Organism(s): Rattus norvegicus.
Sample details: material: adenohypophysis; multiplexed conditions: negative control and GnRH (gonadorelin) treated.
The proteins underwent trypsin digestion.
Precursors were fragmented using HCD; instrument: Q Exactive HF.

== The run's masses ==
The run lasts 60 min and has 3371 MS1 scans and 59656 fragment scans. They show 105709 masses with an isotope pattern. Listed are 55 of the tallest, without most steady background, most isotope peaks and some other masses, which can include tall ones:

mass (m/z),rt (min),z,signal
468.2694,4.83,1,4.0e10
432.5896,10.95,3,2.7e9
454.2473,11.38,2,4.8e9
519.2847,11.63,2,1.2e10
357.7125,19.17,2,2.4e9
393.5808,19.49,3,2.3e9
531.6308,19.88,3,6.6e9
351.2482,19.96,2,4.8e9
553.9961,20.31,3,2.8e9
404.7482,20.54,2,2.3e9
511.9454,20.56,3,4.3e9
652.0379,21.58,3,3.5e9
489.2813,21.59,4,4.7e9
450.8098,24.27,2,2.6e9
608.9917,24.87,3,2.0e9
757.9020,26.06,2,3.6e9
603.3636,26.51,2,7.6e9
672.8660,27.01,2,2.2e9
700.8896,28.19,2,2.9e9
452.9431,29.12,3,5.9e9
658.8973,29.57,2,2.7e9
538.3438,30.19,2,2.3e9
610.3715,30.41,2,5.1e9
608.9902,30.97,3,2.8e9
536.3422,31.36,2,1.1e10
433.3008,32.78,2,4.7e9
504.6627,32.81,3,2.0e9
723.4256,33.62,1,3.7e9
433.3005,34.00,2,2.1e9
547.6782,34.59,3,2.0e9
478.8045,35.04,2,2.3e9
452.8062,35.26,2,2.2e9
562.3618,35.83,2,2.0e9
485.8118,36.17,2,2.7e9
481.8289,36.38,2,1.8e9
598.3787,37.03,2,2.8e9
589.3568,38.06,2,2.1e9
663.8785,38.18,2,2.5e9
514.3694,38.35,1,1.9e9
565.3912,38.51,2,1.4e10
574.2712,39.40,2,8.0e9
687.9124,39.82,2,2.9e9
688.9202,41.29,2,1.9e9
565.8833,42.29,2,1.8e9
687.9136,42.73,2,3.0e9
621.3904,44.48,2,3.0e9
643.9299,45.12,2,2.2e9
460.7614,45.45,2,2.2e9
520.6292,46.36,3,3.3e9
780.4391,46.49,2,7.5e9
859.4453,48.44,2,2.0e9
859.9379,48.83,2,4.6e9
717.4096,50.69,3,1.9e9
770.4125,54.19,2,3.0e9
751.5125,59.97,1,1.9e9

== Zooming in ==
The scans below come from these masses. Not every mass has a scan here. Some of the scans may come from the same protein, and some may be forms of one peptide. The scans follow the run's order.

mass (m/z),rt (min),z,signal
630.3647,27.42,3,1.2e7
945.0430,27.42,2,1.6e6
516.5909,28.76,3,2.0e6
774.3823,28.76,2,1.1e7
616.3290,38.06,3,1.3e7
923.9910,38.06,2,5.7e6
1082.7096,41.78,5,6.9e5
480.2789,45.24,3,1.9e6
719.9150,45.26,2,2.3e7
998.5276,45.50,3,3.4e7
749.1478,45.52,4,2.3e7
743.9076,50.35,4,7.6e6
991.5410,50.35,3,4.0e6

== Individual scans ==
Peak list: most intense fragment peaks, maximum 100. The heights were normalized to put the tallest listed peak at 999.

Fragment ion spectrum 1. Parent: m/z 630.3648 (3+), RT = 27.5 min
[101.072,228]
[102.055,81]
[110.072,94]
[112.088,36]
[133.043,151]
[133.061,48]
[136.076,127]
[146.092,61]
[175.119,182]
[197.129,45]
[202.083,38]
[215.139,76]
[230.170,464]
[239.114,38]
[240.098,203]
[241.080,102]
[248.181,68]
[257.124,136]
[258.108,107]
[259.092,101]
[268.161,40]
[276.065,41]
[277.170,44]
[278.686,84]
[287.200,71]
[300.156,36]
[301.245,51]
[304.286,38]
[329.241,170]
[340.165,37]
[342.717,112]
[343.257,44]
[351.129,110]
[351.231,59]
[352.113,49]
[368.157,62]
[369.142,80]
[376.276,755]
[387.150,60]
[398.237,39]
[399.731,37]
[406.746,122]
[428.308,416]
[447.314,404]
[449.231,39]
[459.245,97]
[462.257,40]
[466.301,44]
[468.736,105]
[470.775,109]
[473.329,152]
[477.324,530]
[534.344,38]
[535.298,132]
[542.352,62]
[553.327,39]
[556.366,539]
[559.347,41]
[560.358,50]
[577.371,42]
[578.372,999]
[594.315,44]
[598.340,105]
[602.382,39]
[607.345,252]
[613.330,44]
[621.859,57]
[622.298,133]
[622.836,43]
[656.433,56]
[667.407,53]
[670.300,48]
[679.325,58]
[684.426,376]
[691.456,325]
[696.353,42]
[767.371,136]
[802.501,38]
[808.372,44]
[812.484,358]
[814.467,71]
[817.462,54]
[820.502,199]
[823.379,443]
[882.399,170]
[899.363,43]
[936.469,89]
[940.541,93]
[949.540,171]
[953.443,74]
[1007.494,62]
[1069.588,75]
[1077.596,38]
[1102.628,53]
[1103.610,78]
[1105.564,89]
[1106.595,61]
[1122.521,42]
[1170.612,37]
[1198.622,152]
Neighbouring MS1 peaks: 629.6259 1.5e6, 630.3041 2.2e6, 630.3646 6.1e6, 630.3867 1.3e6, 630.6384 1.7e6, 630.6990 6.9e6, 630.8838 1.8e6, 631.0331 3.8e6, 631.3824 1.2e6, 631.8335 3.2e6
Top candidate: (+229.16)-VVQQQQEEITTK(+229.16)
Confidence: 0.99
Source protein: Integrator complex subunit 4 (Ints4, A0ABK0M8R3)
Peak annotations: 578.372 (y3), 376.276 (y1), 556.366 (b3), 477.324 (y2), 230.170 (intact tag), 428.308 (b2), 684.426 (b4), 812.484 (b5), 691.456 (y4), 101.072 (imm. Q), 240.098 (int(QE-H2O)), 820.502 (y5), 949.540 (y6), 329.241 (b1), 1198.622 (b8), 257.124 (int(QQ)), 258.108 (int(QE)), 241.080 (int(EE-H2O)), 259.092 (int(EE)), 940.541 (b6), 102.055 (imm. E), 369.142 (int(QEE-H2O)), 215.139 (int(IT)), 1069.588 (b7), 387.150 (int(QEE)), 656.433 (a4), 301.245 (a1), 560.358 (y3-H2O), 197.129 (int(IT-H2O)), 1077.596 (y7)

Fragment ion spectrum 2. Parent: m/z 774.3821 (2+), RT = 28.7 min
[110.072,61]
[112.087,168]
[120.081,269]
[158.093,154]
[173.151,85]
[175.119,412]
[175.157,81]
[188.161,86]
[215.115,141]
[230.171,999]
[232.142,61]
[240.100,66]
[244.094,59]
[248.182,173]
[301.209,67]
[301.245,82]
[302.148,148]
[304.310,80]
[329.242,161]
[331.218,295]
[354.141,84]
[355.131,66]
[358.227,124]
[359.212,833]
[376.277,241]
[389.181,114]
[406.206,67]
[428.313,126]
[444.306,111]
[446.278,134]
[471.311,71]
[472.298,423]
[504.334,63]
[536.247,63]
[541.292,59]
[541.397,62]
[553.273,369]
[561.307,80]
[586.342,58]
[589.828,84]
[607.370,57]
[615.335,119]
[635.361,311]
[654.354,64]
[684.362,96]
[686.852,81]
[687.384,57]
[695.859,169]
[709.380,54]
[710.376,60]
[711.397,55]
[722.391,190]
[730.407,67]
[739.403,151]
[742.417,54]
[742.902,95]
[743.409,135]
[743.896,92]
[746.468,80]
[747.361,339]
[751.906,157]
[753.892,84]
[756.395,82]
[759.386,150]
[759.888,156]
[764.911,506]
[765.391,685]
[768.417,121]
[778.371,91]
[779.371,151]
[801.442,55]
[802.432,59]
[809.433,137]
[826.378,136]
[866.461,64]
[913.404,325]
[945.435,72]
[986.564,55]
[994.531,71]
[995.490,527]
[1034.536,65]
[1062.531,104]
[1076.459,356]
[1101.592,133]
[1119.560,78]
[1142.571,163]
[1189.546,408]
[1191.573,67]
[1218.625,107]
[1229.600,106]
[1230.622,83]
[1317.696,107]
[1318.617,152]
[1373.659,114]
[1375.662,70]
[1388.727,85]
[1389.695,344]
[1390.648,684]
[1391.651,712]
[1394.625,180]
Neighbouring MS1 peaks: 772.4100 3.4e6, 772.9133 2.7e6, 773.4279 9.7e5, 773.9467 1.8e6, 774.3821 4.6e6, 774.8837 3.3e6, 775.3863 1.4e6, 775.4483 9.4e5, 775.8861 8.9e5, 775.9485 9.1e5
Top candidate: (+229.16)-ELYSSGEFSSGR
Confidence: 0.99
Source protein: Integrator complex subunit 4 (Ints4, A0ABK0M8R3)
Peak annotations: 230.171 (intact tag), 359.212 (b1), 995.490 (b7), 472.298 (b2), 175.119 (y1), 1189.546 (y11), 553.273 (y5), 1076.459 (y10), 913.404 (y9), 635.361 (b3), 331.218 (a1), 120.081 (imm. F), 722.391 (b4), 112.087 (imm. R-NH3), 1142.571 (b8), 158.093 (y1-NH3), 302.148 (y3-NH3), 215.115 (y2-NH3), 809.433 (b5), 826.378 (y8), 389.181 (y4-NH3), 1373.659 (b11), 444.306 (a2), 1229.600 (b9), 406.206 (y4), 866.461 (b6), 536.247 (y5-NH3), 232.142 (y2), 607.370 (a3)

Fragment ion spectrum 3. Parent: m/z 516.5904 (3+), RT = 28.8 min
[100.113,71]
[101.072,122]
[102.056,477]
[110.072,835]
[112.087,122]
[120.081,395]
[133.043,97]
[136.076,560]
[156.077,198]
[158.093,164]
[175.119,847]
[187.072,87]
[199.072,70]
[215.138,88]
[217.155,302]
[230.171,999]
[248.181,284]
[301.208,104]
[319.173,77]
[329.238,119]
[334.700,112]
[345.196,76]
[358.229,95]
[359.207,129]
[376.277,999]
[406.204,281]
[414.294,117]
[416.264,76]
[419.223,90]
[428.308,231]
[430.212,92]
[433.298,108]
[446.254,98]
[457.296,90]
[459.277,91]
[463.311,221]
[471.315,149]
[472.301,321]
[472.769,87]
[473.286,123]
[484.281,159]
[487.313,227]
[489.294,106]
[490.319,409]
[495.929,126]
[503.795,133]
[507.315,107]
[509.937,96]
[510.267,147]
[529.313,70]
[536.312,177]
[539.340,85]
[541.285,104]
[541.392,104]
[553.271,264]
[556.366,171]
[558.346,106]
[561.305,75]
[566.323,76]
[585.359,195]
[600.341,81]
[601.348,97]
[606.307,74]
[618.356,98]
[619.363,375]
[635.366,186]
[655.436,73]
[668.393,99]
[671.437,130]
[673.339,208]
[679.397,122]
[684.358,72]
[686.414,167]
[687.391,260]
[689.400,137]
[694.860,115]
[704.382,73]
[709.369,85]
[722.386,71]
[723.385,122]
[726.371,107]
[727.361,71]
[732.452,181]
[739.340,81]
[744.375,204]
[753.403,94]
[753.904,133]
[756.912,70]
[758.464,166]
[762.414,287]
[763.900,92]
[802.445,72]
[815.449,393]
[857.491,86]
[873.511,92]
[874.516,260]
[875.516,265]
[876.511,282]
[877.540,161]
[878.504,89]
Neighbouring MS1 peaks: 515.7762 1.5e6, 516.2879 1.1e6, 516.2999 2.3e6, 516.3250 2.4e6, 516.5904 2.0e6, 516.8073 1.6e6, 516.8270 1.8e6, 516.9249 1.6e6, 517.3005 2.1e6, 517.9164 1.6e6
Same neutral mass as scan 2, in a different charge state and at about the same time. The peaks in common include that scan's b1, b2, b3, b4, y1, y4 and y5.
Top candidate: (+229.16)-ELYSSGEFSSGR
Confidence: 0.99
Source protein: Integrator complex subunit 4 (Ints4, A0ABK0M8R3)
Peak annotations: 230.171 (intact tag), 175.119 (y1), 136.076 (imm. Y), 102.056 (imm. E), 120.081 (imm. F), 472.301 (b2), 406.204 (y4), 553.271 (y5), 635.366 (b3), 158.093 (y1-NH3), 359.207 (b1), 112.087 (imm. R-NH3), 739.340 (y7), 319.173 (y3), 704.382 (b4-H2O), 722.386 (b4)
Probably co-isolated: (+229.16)-AIGNTELENK(+229.16) (3+, m/z 516.30): 376.277 (y1), 414.294 (b2), 471.315 (b3), 490.319 (y2), 585.359 (b4), 619.363 (y3), 732.452 (y4), 815.449 (b6)

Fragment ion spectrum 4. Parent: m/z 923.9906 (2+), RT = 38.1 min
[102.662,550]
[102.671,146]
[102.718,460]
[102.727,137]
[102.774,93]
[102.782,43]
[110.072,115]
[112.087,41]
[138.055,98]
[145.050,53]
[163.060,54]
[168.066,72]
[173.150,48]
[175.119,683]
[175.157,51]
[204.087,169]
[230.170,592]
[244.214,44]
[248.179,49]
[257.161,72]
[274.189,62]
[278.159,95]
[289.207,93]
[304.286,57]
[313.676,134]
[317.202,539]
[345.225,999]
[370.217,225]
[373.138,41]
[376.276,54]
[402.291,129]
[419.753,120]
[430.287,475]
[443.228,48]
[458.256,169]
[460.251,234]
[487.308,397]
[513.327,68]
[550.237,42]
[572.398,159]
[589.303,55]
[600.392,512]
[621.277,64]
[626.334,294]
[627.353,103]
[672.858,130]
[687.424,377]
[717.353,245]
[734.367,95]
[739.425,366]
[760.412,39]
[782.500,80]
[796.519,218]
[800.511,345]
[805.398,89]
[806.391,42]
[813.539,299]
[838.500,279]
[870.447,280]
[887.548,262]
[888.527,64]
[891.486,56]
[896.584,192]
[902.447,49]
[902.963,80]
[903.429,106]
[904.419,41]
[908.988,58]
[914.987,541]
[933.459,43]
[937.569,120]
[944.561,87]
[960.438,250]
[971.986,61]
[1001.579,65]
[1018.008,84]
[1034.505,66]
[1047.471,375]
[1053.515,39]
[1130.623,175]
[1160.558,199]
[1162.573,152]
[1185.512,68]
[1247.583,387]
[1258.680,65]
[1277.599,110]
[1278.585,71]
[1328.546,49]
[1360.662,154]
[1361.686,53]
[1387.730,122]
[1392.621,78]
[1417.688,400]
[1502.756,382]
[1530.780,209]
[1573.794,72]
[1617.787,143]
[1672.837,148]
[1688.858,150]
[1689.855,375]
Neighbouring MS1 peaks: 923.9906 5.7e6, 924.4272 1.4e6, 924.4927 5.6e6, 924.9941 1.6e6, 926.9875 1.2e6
Top candidate: (+229.16)-SLGLSLSGGEQEDAVR
Confidence: 0.99
Source protein: N-acetyl-D-glucosamine kinase (Nagk, P81799)
Peak annotations: 345.225 (y3), 175.119 (y1), 230.170 (intact tag), 914.987 (precursor-H2O²⁺), 317.202 (b1), 600.392 (b4), 430.287 (b2), 1417.688 (y14), 487.308 (b3), 1247.583 (y12), 1502.756 (b13), 687.424 (b5), 1047.471 (y10), 800.511 (b6), 887.548 (b7), 960.438 (y9), 717.353 (y6), 460.251 (y4), 1530.780 (y15), 1160.558 (y11), 1130.623 (b10), 572.398 (a4), 1360.662 (y13), 402.291 (a2), 1387.730 (b12), 903.429 (y8), 289.207 (a1), 944.561 (b8), 782.500 (b6-H2O), 257.161 (y2-NH3), 1573.794 (b14), 1258.680 (b11), 1001.579 (b9), 274.189 (y2), 589.303 (y5), 443.228 (y4-NH3), 112.087 (imm. R-NH3), 373.138 (int(QED))

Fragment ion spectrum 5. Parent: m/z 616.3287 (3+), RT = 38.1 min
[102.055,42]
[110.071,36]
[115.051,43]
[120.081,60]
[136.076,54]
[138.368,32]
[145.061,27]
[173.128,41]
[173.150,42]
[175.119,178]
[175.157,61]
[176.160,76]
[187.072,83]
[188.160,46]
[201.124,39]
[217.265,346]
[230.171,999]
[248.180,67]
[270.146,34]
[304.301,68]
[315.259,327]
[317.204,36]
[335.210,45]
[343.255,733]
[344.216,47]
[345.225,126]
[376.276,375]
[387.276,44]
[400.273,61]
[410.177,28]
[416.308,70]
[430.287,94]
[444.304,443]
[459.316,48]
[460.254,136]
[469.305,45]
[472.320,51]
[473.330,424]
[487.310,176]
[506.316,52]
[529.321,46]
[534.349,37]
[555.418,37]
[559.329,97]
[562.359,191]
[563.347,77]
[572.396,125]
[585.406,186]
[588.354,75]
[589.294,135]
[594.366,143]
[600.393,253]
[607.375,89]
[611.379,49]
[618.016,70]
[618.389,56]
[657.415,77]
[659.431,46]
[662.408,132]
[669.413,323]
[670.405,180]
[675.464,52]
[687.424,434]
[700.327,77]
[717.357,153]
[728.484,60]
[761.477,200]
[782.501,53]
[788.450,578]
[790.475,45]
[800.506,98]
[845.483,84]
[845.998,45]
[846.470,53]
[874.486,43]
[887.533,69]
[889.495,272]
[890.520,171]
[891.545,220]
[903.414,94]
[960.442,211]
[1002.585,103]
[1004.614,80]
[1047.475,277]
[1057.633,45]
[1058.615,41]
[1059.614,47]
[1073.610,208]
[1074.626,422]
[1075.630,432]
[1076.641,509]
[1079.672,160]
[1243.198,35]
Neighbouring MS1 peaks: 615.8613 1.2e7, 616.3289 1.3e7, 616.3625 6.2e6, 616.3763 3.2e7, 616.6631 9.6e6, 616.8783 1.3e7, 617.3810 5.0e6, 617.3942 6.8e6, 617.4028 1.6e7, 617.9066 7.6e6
The same neutral mass as scan 4, at another charge and at about the same time. The peaks in common include that scan's y1, y3, y4, y5, y6, y8, y9 and y10.
Top candidate: (+229.16)-SLGLSLSGGEQEDAVR
Confidence: 0.99
Source protein: N-acetyl-D-glucosamine kinase (Nagk, P81799)
Peak annotations: 230.171 (intact tag), 687.424 (b5), 669.413 (b5-H2O), 1047.475 (y10), 600.393 (b4), 960.442 (y9), 175.119 (y1), 487.310 (b3), 717.357 (y6), 460.254 (y4), 589.294 (y5), 345.225 (y3), 572.396 (a4), 800.506 (b6), 430.287 (b2), 903.414 (y8), 700.327 (y6-NH3), 887.533 (b7), 782.501 (b6-H2O), 459.316 (a3), 659.431 (a5), 469.305 (b3-H2O), 102.055 (imm. E), 317.204 (b1)

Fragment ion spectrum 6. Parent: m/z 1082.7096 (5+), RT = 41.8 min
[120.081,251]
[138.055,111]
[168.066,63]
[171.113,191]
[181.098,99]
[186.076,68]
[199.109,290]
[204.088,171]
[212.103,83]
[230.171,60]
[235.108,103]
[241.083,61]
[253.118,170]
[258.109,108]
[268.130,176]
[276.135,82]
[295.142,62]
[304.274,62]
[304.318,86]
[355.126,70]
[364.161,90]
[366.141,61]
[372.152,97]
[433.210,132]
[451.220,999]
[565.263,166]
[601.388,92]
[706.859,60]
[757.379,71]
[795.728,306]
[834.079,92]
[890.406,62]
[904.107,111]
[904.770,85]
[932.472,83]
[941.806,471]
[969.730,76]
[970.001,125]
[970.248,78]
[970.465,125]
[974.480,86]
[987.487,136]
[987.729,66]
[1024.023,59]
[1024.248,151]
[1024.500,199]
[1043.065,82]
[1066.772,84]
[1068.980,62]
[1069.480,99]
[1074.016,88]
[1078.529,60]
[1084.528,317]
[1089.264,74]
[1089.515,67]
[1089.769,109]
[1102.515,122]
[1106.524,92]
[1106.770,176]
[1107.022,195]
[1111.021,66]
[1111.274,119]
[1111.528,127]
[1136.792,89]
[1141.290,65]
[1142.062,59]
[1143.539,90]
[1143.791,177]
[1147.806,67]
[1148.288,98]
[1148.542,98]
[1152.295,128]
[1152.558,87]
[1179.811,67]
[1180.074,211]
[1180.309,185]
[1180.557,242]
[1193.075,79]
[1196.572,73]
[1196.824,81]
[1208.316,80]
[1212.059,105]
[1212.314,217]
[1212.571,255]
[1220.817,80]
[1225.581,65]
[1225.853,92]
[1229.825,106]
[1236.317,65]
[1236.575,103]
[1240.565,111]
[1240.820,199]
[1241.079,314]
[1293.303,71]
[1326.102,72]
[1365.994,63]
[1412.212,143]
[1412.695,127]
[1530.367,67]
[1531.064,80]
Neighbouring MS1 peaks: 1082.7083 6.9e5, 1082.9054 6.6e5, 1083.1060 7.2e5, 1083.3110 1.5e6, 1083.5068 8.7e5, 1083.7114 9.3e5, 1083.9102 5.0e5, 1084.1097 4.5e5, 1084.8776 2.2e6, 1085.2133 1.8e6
Top candidate: no confident match

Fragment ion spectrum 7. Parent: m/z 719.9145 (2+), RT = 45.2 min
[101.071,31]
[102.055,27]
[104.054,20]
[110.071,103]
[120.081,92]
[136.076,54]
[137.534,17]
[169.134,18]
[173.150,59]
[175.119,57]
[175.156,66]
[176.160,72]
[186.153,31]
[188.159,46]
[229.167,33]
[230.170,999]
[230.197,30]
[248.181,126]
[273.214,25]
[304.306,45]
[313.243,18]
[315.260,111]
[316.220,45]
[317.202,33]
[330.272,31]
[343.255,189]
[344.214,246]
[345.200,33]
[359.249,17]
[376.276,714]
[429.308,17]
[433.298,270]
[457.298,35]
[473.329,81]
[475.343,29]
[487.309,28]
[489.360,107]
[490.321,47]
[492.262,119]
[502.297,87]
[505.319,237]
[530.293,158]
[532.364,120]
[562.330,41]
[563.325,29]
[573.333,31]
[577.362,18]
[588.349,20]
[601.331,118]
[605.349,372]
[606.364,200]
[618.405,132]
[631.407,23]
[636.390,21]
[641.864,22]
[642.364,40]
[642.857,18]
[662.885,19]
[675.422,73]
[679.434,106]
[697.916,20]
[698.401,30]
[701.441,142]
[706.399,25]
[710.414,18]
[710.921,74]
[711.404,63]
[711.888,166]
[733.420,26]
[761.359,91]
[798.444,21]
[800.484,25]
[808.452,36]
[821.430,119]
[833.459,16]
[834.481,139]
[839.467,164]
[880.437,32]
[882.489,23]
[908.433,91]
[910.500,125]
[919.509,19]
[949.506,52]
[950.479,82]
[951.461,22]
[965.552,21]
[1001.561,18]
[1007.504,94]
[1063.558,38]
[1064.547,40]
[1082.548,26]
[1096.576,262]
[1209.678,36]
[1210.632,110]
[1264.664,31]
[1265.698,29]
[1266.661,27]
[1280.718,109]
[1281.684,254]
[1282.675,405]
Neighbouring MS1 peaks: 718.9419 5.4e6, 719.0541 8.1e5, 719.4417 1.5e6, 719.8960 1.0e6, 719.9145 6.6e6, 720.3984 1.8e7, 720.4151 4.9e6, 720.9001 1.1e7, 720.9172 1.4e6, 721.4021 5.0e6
Top candidate: (+229.16)-IFDTDELK(+229.16)
Confidence: 0.99
Source protein: Retrotransposon Gag like 8A (Rtl8a, Q3KR52)
Peak annotations: 230.170 (intact tag), 376.276 (y1), 605.349 (b3), 1096.576 (y7), 343.255 (b1), 834.481 (y5), 618.405 (y3), 821.430 (b5), 315.260 (a1), 489.360 (y2), 120.081 (imm. F), 950.479 (b6), 710.921 (precursor-H2O²⁺), 711.404 (precursor-NH3²⁺), 949.506 (y6), 490.321 (b2), 1063.558 (b7), 102.055 (imm. E), 733.420 (y4), 706.399 (b4), 577.362 (a3), 359.249 (y1-NH3)
Probably co-isolated: (+229.16)-NWAC(+57.02)FVGK(+229.16) (2+, m/z 720.40): 433.298 (y2), 530.293 (b2), 532.364 (y3), 601.331 (b3), 679.434 (y4), 761.359 (b4), 839.467 (y5), 908.433 (b5), 910.500 (y6), 1007.504 (b6)

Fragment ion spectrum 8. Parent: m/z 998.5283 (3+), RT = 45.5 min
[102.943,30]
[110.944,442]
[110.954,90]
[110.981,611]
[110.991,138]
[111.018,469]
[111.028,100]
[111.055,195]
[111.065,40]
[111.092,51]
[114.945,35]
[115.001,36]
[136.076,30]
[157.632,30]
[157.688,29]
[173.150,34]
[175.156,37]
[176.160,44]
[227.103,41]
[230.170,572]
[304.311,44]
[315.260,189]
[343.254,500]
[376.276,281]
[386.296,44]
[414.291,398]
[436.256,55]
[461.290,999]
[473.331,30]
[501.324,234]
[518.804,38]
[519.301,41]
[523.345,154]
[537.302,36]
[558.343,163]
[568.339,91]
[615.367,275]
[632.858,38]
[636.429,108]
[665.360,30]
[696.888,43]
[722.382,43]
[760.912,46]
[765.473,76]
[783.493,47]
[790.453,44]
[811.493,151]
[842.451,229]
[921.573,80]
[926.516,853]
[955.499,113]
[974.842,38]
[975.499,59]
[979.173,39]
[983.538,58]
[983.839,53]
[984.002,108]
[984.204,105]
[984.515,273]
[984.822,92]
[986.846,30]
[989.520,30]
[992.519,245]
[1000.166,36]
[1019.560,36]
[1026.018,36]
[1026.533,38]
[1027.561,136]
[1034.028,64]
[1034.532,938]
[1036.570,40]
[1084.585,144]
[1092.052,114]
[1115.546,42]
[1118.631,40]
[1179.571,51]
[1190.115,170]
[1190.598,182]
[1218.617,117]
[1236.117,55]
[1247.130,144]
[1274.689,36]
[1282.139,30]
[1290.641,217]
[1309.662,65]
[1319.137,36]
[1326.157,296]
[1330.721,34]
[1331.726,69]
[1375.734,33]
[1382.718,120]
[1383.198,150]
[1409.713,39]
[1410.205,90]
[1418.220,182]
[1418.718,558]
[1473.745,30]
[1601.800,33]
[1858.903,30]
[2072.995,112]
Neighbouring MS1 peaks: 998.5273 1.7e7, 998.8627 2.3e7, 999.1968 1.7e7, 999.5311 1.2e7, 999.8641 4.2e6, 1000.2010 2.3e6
Top candidate: (+229.16)-LASGGPVDTGPEYQQEVDRELFK(+229.16)
Confidence: 0.99
Source protein: ATP synthase peripheral stalk subunit F6, mitochondrial (Atp5pf, P21571)
Peak annotations: 461.290 (y5²⁺), 1034.532 (y15²⁺), 926.516 (b8), 230.170 (intact tag), 343.254 (b1), 414.291 (b2), 1326.157 (y22²⁺), 376.276 (y1), 615.367 (b5), 992.519 (precursor-H2O³⁺), 501.324 (b3), 842.451 (y11²⁺), 1290.641 (y21²⁺), 315.260 (a1), 1190.115 (y18²⁺), 558.343 (b4), 523.345 (y2), 811.493 (b7), 1084.585 (b10), 1247.130 (y20²⁺), 1027.561 (b9), 1218.617 (y19²⁺), 1092.052 (y16²⁺), 955.499 (y13²⁺), 2072.995 (b18), 636.429 (y3), 984.002 (y14²⁺), 568.339 (y7²⁺), 921.573 (y5), 765.473 (y4), 1309.662 (b22²⁺), 975.499 (y14-NH3²⁺), 1236.117 (b21²⁺), 1179.571 (b20²⁺), 783.493 (a7), 760.912 (y10²⁺), 386.296 (a2), 696.888 (y9²⁺), 227.103 (int(PE)), 519.301 (y6²⁺+i), 1118.631 (y7-NH3), 518.804 (y6²⁺), 632.858 (y8²⁺), 1026.018 (y15-NH3²⁺), 1375.734 (y9-NH3), 1601.800 (b14), 1473.745 (b13), 1282.139 (y21-NH3²⁺), 473.331 (a3), 136.076 (imm. Y), 1858.903 (b16)

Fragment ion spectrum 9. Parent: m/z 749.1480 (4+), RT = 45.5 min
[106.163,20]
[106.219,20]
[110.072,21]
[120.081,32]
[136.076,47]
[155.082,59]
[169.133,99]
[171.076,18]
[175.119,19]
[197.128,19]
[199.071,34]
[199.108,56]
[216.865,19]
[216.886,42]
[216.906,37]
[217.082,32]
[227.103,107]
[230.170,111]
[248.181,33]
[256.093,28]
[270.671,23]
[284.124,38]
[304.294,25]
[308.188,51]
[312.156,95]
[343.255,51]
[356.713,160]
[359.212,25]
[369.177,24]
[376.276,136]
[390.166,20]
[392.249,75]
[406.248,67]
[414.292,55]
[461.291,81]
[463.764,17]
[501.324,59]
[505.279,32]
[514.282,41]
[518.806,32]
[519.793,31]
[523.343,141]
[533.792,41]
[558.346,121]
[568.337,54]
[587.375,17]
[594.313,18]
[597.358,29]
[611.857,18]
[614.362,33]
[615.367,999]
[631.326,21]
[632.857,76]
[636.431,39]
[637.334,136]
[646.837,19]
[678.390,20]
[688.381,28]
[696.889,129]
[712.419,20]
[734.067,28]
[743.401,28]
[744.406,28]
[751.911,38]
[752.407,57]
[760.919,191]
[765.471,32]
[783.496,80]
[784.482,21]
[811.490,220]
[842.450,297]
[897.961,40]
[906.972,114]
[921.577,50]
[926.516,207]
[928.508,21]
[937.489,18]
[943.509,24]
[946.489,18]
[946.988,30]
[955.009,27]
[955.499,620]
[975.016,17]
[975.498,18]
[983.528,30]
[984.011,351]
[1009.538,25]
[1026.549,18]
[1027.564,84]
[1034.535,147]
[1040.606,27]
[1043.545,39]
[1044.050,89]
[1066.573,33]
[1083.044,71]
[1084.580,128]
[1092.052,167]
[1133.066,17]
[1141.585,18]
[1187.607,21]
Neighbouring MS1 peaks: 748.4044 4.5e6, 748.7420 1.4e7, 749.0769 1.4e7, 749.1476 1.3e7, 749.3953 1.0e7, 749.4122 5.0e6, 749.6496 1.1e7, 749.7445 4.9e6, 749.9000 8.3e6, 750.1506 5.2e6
The same neutral mass as scan 8, in a different charge state and at about the same time. The peaks in common include scan 8's y8²⁺, y9²⁺, y10²⁺, y11²⁺, y13²⁺, y14²⁺, y15²⁺ and y16²⁺.
Top candidate: (+229.16)-LASGGPVDTGPEYQQEVDRELFK(+229.16)
Confidence: 0.99
Source protein: ATP synthase peripheral stalk subunit F6, mitochondrial (Atp5pf, P21571)
Peak annotations: 615.367 (b5), 955.499 (y13²⁺), 984.011 (y14²⁺), 842.450 (y11²⁺), 811.490 (b7), 926.516 (b8), 760.919 (y10²⁺), 1092.052 (y16²⁺), 1034.535 (y15²⁺), 523.343 (y2), 376.276 (y1), 637.334 (y13³⁺), 696.889 (y9²⁺), 1084.580 (b10), 558.346 (b4), 906.972 (y12²⁺), 230.170 (intact tag), 227.103 (int(PE)), 169.133 (int(PV-CO)), 312.156 (int(PVD)), 1027.564 (b9), 461.291 (y5²⁺), 783.496 (a7), 632.857 (y8²⁺), 1083.044 (y16-H2O²⁺), 501.324 (b3), 155.082 (int(GP)), 752.407 (y10-NH3²⁺), 199.108 (int(PE-CO)), 414.292 (b2), 568.337 (y7²⁺), 343.255 (b1), 921.577 (y5), 136.076 (imm. Y), 897.961 (y12-H2O²⁺), 636.431 (y3), 751.911 (y10-H2O²⁺), 284.124 (int(GPE)), 199.071 (int(DT-H2O)), 1066.573 (b10-H2O), 217.082 (int(DT)), 120.081 (imm. F), 765.471 (y4), 518.806 (y6²⁺), 946.988 (y13-NH3²⁺), 597.358 (b5-H2O), 688.381 (y9-NH3²⁺), 369.177 (int(GPVD)), 712.419 (b6), 390.166 (int(PEY)), 197.128 (int(PV)), 1141.585 (y17²⁺), 946.489 (y13-H2O²⁺), 975.498 (y14-NH3²⁺), 587.375 (a5), 1133.066 (y17-NH3²⁺)

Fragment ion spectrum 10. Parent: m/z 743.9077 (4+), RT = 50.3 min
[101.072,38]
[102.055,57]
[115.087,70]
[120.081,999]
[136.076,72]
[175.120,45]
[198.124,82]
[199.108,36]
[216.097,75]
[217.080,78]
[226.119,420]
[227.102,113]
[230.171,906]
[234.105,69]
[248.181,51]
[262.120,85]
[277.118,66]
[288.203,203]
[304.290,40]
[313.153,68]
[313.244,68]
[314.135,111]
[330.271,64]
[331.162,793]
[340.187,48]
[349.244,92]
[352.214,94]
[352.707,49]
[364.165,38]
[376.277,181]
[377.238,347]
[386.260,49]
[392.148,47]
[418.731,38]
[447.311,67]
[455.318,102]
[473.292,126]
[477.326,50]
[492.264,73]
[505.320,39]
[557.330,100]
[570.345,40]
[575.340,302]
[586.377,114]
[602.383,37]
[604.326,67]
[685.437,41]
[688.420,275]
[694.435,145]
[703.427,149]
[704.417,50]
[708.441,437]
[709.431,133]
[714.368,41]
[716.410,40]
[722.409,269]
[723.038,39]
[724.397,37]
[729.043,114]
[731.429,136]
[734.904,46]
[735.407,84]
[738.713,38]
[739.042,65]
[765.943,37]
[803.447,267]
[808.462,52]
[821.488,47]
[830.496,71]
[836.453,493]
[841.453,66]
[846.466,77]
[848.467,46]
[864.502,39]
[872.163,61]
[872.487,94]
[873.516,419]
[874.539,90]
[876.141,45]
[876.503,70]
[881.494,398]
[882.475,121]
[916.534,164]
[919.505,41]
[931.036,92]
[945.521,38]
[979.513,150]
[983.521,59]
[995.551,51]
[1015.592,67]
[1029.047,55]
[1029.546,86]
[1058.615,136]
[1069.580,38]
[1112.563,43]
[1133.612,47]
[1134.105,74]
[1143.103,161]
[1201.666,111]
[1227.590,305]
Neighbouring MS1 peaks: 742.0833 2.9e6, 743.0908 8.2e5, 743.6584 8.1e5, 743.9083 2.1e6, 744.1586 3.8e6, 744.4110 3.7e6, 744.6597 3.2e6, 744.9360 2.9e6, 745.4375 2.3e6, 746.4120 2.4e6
Top candidate: (+229.16)-FPTFNFEDPK(+229.16)FEVLDK(+229.16)PQS
Confidence: 0.99
Source protein: ATP synthase peripheral stalk subunit F6, mitochondrial (Atp5pf, P21571)
Peak annotations: 120.081 (imm. F), 230.171 (intact tag), 331.162 (y3), 836.453 (b5), 226.119 (int(PQ)), 873.516 (y11²⁺), 881.494 (b16³⁺), 377.238 (b1), 1227.590 (b8), 575.340 (b3), 688.420 (y4), 722.409 (b4), 803.447 (y5), 916.534 (y6), 1143.103 (b15²⁺), 979.513 (b12²⁺), 731.429 (int(PK(+229.16)FE)), 473.292 (int(DK(+229.16))), 586.377 (int(LDK(+229.16))), 314.135 (y3-NH3), 455.318 (int(PK(+229.16))), 557.330 (b3-H2O), 931.036 (y12²⁺), 349.244 (a1), 1029.546 (b13²⁺+i), 262.120 (int(FN)), 198.124 (int(PQ-CO)), 217.080 (y2-NH3), 216.097 (y2-H2O), 1134.105 (b15-H2O²⁺), 830.496 (int(PK(+229.16)FEV)), 313.153 (y3-H2O), 1015.592 (y7), 277.118 (int(FE)), 841.453 (b10²⁺), 983.521 (b6), 102.055 (imm. E), 1029.047 (b13²⁺), 808.462 (a5), 995.551 (y13²⁺), 392.148 (int(FED)), 1112.563 (b7), 570.345 (int(DPK(+229.16))), 864.502 (y11-H2O²⁺), 101.072 (imm. Q), 199.108 (int(PT))

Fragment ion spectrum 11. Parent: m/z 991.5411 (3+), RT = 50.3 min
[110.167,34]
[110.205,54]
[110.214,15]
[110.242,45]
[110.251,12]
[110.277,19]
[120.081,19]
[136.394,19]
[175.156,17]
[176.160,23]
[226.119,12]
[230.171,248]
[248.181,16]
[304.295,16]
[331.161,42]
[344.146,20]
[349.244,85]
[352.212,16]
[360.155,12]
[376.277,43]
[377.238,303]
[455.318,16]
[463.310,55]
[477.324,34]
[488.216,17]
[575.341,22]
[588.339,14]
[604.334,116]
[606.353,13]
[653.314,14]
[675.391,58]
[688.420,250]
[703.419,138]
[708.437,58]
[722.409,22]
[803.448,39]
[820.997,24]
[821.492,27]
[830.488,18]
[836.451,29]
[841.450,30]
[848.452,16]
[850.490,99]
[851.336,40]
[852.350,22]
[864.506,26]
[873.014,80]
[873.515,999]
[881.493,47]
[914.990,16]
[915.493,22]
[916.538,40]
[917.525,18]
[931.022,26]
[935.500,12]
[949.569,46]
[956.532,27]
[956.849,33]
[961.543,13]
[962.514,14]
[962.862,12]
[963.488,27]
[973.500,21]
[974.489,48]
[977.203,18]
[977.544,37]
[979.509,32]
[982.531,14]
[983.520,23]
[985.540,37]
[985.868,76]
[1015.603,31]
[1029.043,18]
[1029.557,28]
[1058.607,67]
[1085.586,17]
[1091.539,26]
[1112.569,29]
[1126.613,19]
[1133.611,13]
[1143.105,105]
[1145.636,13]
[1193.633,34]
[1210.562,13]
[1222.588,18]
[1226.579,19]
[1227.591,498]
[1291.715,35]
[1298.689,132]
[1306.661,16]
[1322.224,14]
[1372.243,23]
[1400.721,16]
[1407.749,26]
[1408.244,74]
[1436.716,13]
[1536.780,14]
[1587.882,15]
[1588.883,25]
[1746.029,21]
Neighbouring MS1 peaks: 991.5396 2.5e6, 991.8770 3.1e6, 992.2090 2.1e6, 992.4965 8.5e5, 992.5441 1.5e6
The same neutral mass as scan 10, at another charge and at about the same time. Recurring here: that scan's b15²⁺, y3, y4, y5, y6, y7, y11²⁺ and y12²⁺.
Top candidate: (+229.16)-FPTFNFEDPK(+229.16)FEVLDK(+229.16)PQS
Confidence: 0.99
Source protein: ATP synthase peripheral stalk subunit F6, mitochondrial (Atp5pf, P21571)
Peak annotations: 873.515 (y11²⁺), 1227.591 (b8), 377.238 (b1), 688.420 (y4), 230.171 (intact tag), 1298.689 (y18²⁺), 1143.105 (b15²⁺), 349.244 (a1), 985.868 (precursor-NH3³⁺), 331.161 (y3), 916.538 (y6), 803.448 (y5), 985.540 (precursor-H2O³⁺), 1291.715 (y9), 979.509 (b12²⁺), 1015.603 (y7), 841.450 (b10²⁺), 1112.569 (b7), 836.451 (b5), 931.022 (y12²⁺), 864.506 (y11-H2O²⁺), 983.520 (b6), 575.341 (b3), 722.409 (b4), 915.493 (b11²⁺+i), 1746.029 (y11), 120.081 (imm. F), 1029.043 (b13²⁺), 1085.586 (b14²⁺), 455.318 (int(PK(+229.16))), 914.990 (b11²⁺), 1210.562 (b8-NH3), 226.119 (int(PQ))

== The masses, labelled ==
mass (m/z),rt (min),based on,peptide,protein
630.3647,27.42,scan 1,(+229.16)-VVQQQQEEITTK(+229.16),Ints4
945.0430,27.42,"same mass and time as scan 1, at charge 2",(+229.16)-VVQQQQEEITTK(+229.16),Ints4
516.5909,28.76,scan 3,(+229.16)-ELYSSGEFSSGR,Ints4
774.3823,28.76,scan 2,(+229.16)-ELYSSGEFSSGR,Ints4
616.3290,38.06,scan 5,(+229.16)-SLGLSLSGGEQEDAVR,Nagk
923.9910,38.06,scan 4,(+229.16)-SLGLSLSGGEQEDAVR,Nagk
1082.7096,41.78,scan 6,unknown,-
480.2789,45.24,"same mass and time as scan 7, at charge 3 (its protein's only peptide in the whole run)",(+229.16)-IFDTDELK(+229.16),Rtl8a (rests on one peptide)
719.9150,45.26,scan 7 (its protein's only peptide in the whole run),(+229.16)-IFDTDELK(+229.16),Rtl8a (rests on one peptide)
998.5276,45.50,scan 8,(+229.16)-LASGGPVDTGPEYQQEVDRELFK(+229.16),Atp5pf
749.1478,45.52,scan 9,(+229.16)-LASGGPVDTGPEYQQEVDRELFK(+229.16),Atp5pf
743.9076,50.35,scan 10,(+229.16)-FPTFNFEDPK(+229.16)FEVLDK(+229.16)PQS,Atp5pf
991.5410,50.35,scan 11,(+229.16)-FPTFNFEDPK(+229.16)FEVLDK(+229.16)PQS,Atp5pf

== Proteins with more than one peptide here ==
- Scans 1, 2 and 3: 2 peptides of Integrator complex subunit 4 (Ints4, A0ABK0M8R3). These scans cover residues 16-27 and 342-353 of its 967 residues.
- Scans 8, 9, 10 and 11: 2 peptides of ATP synthase peripheral stalk subunit F6, mitochondrial (Atp5pf, P21571). These scans cover residues 55-77 and 90-108 of its 108 residues.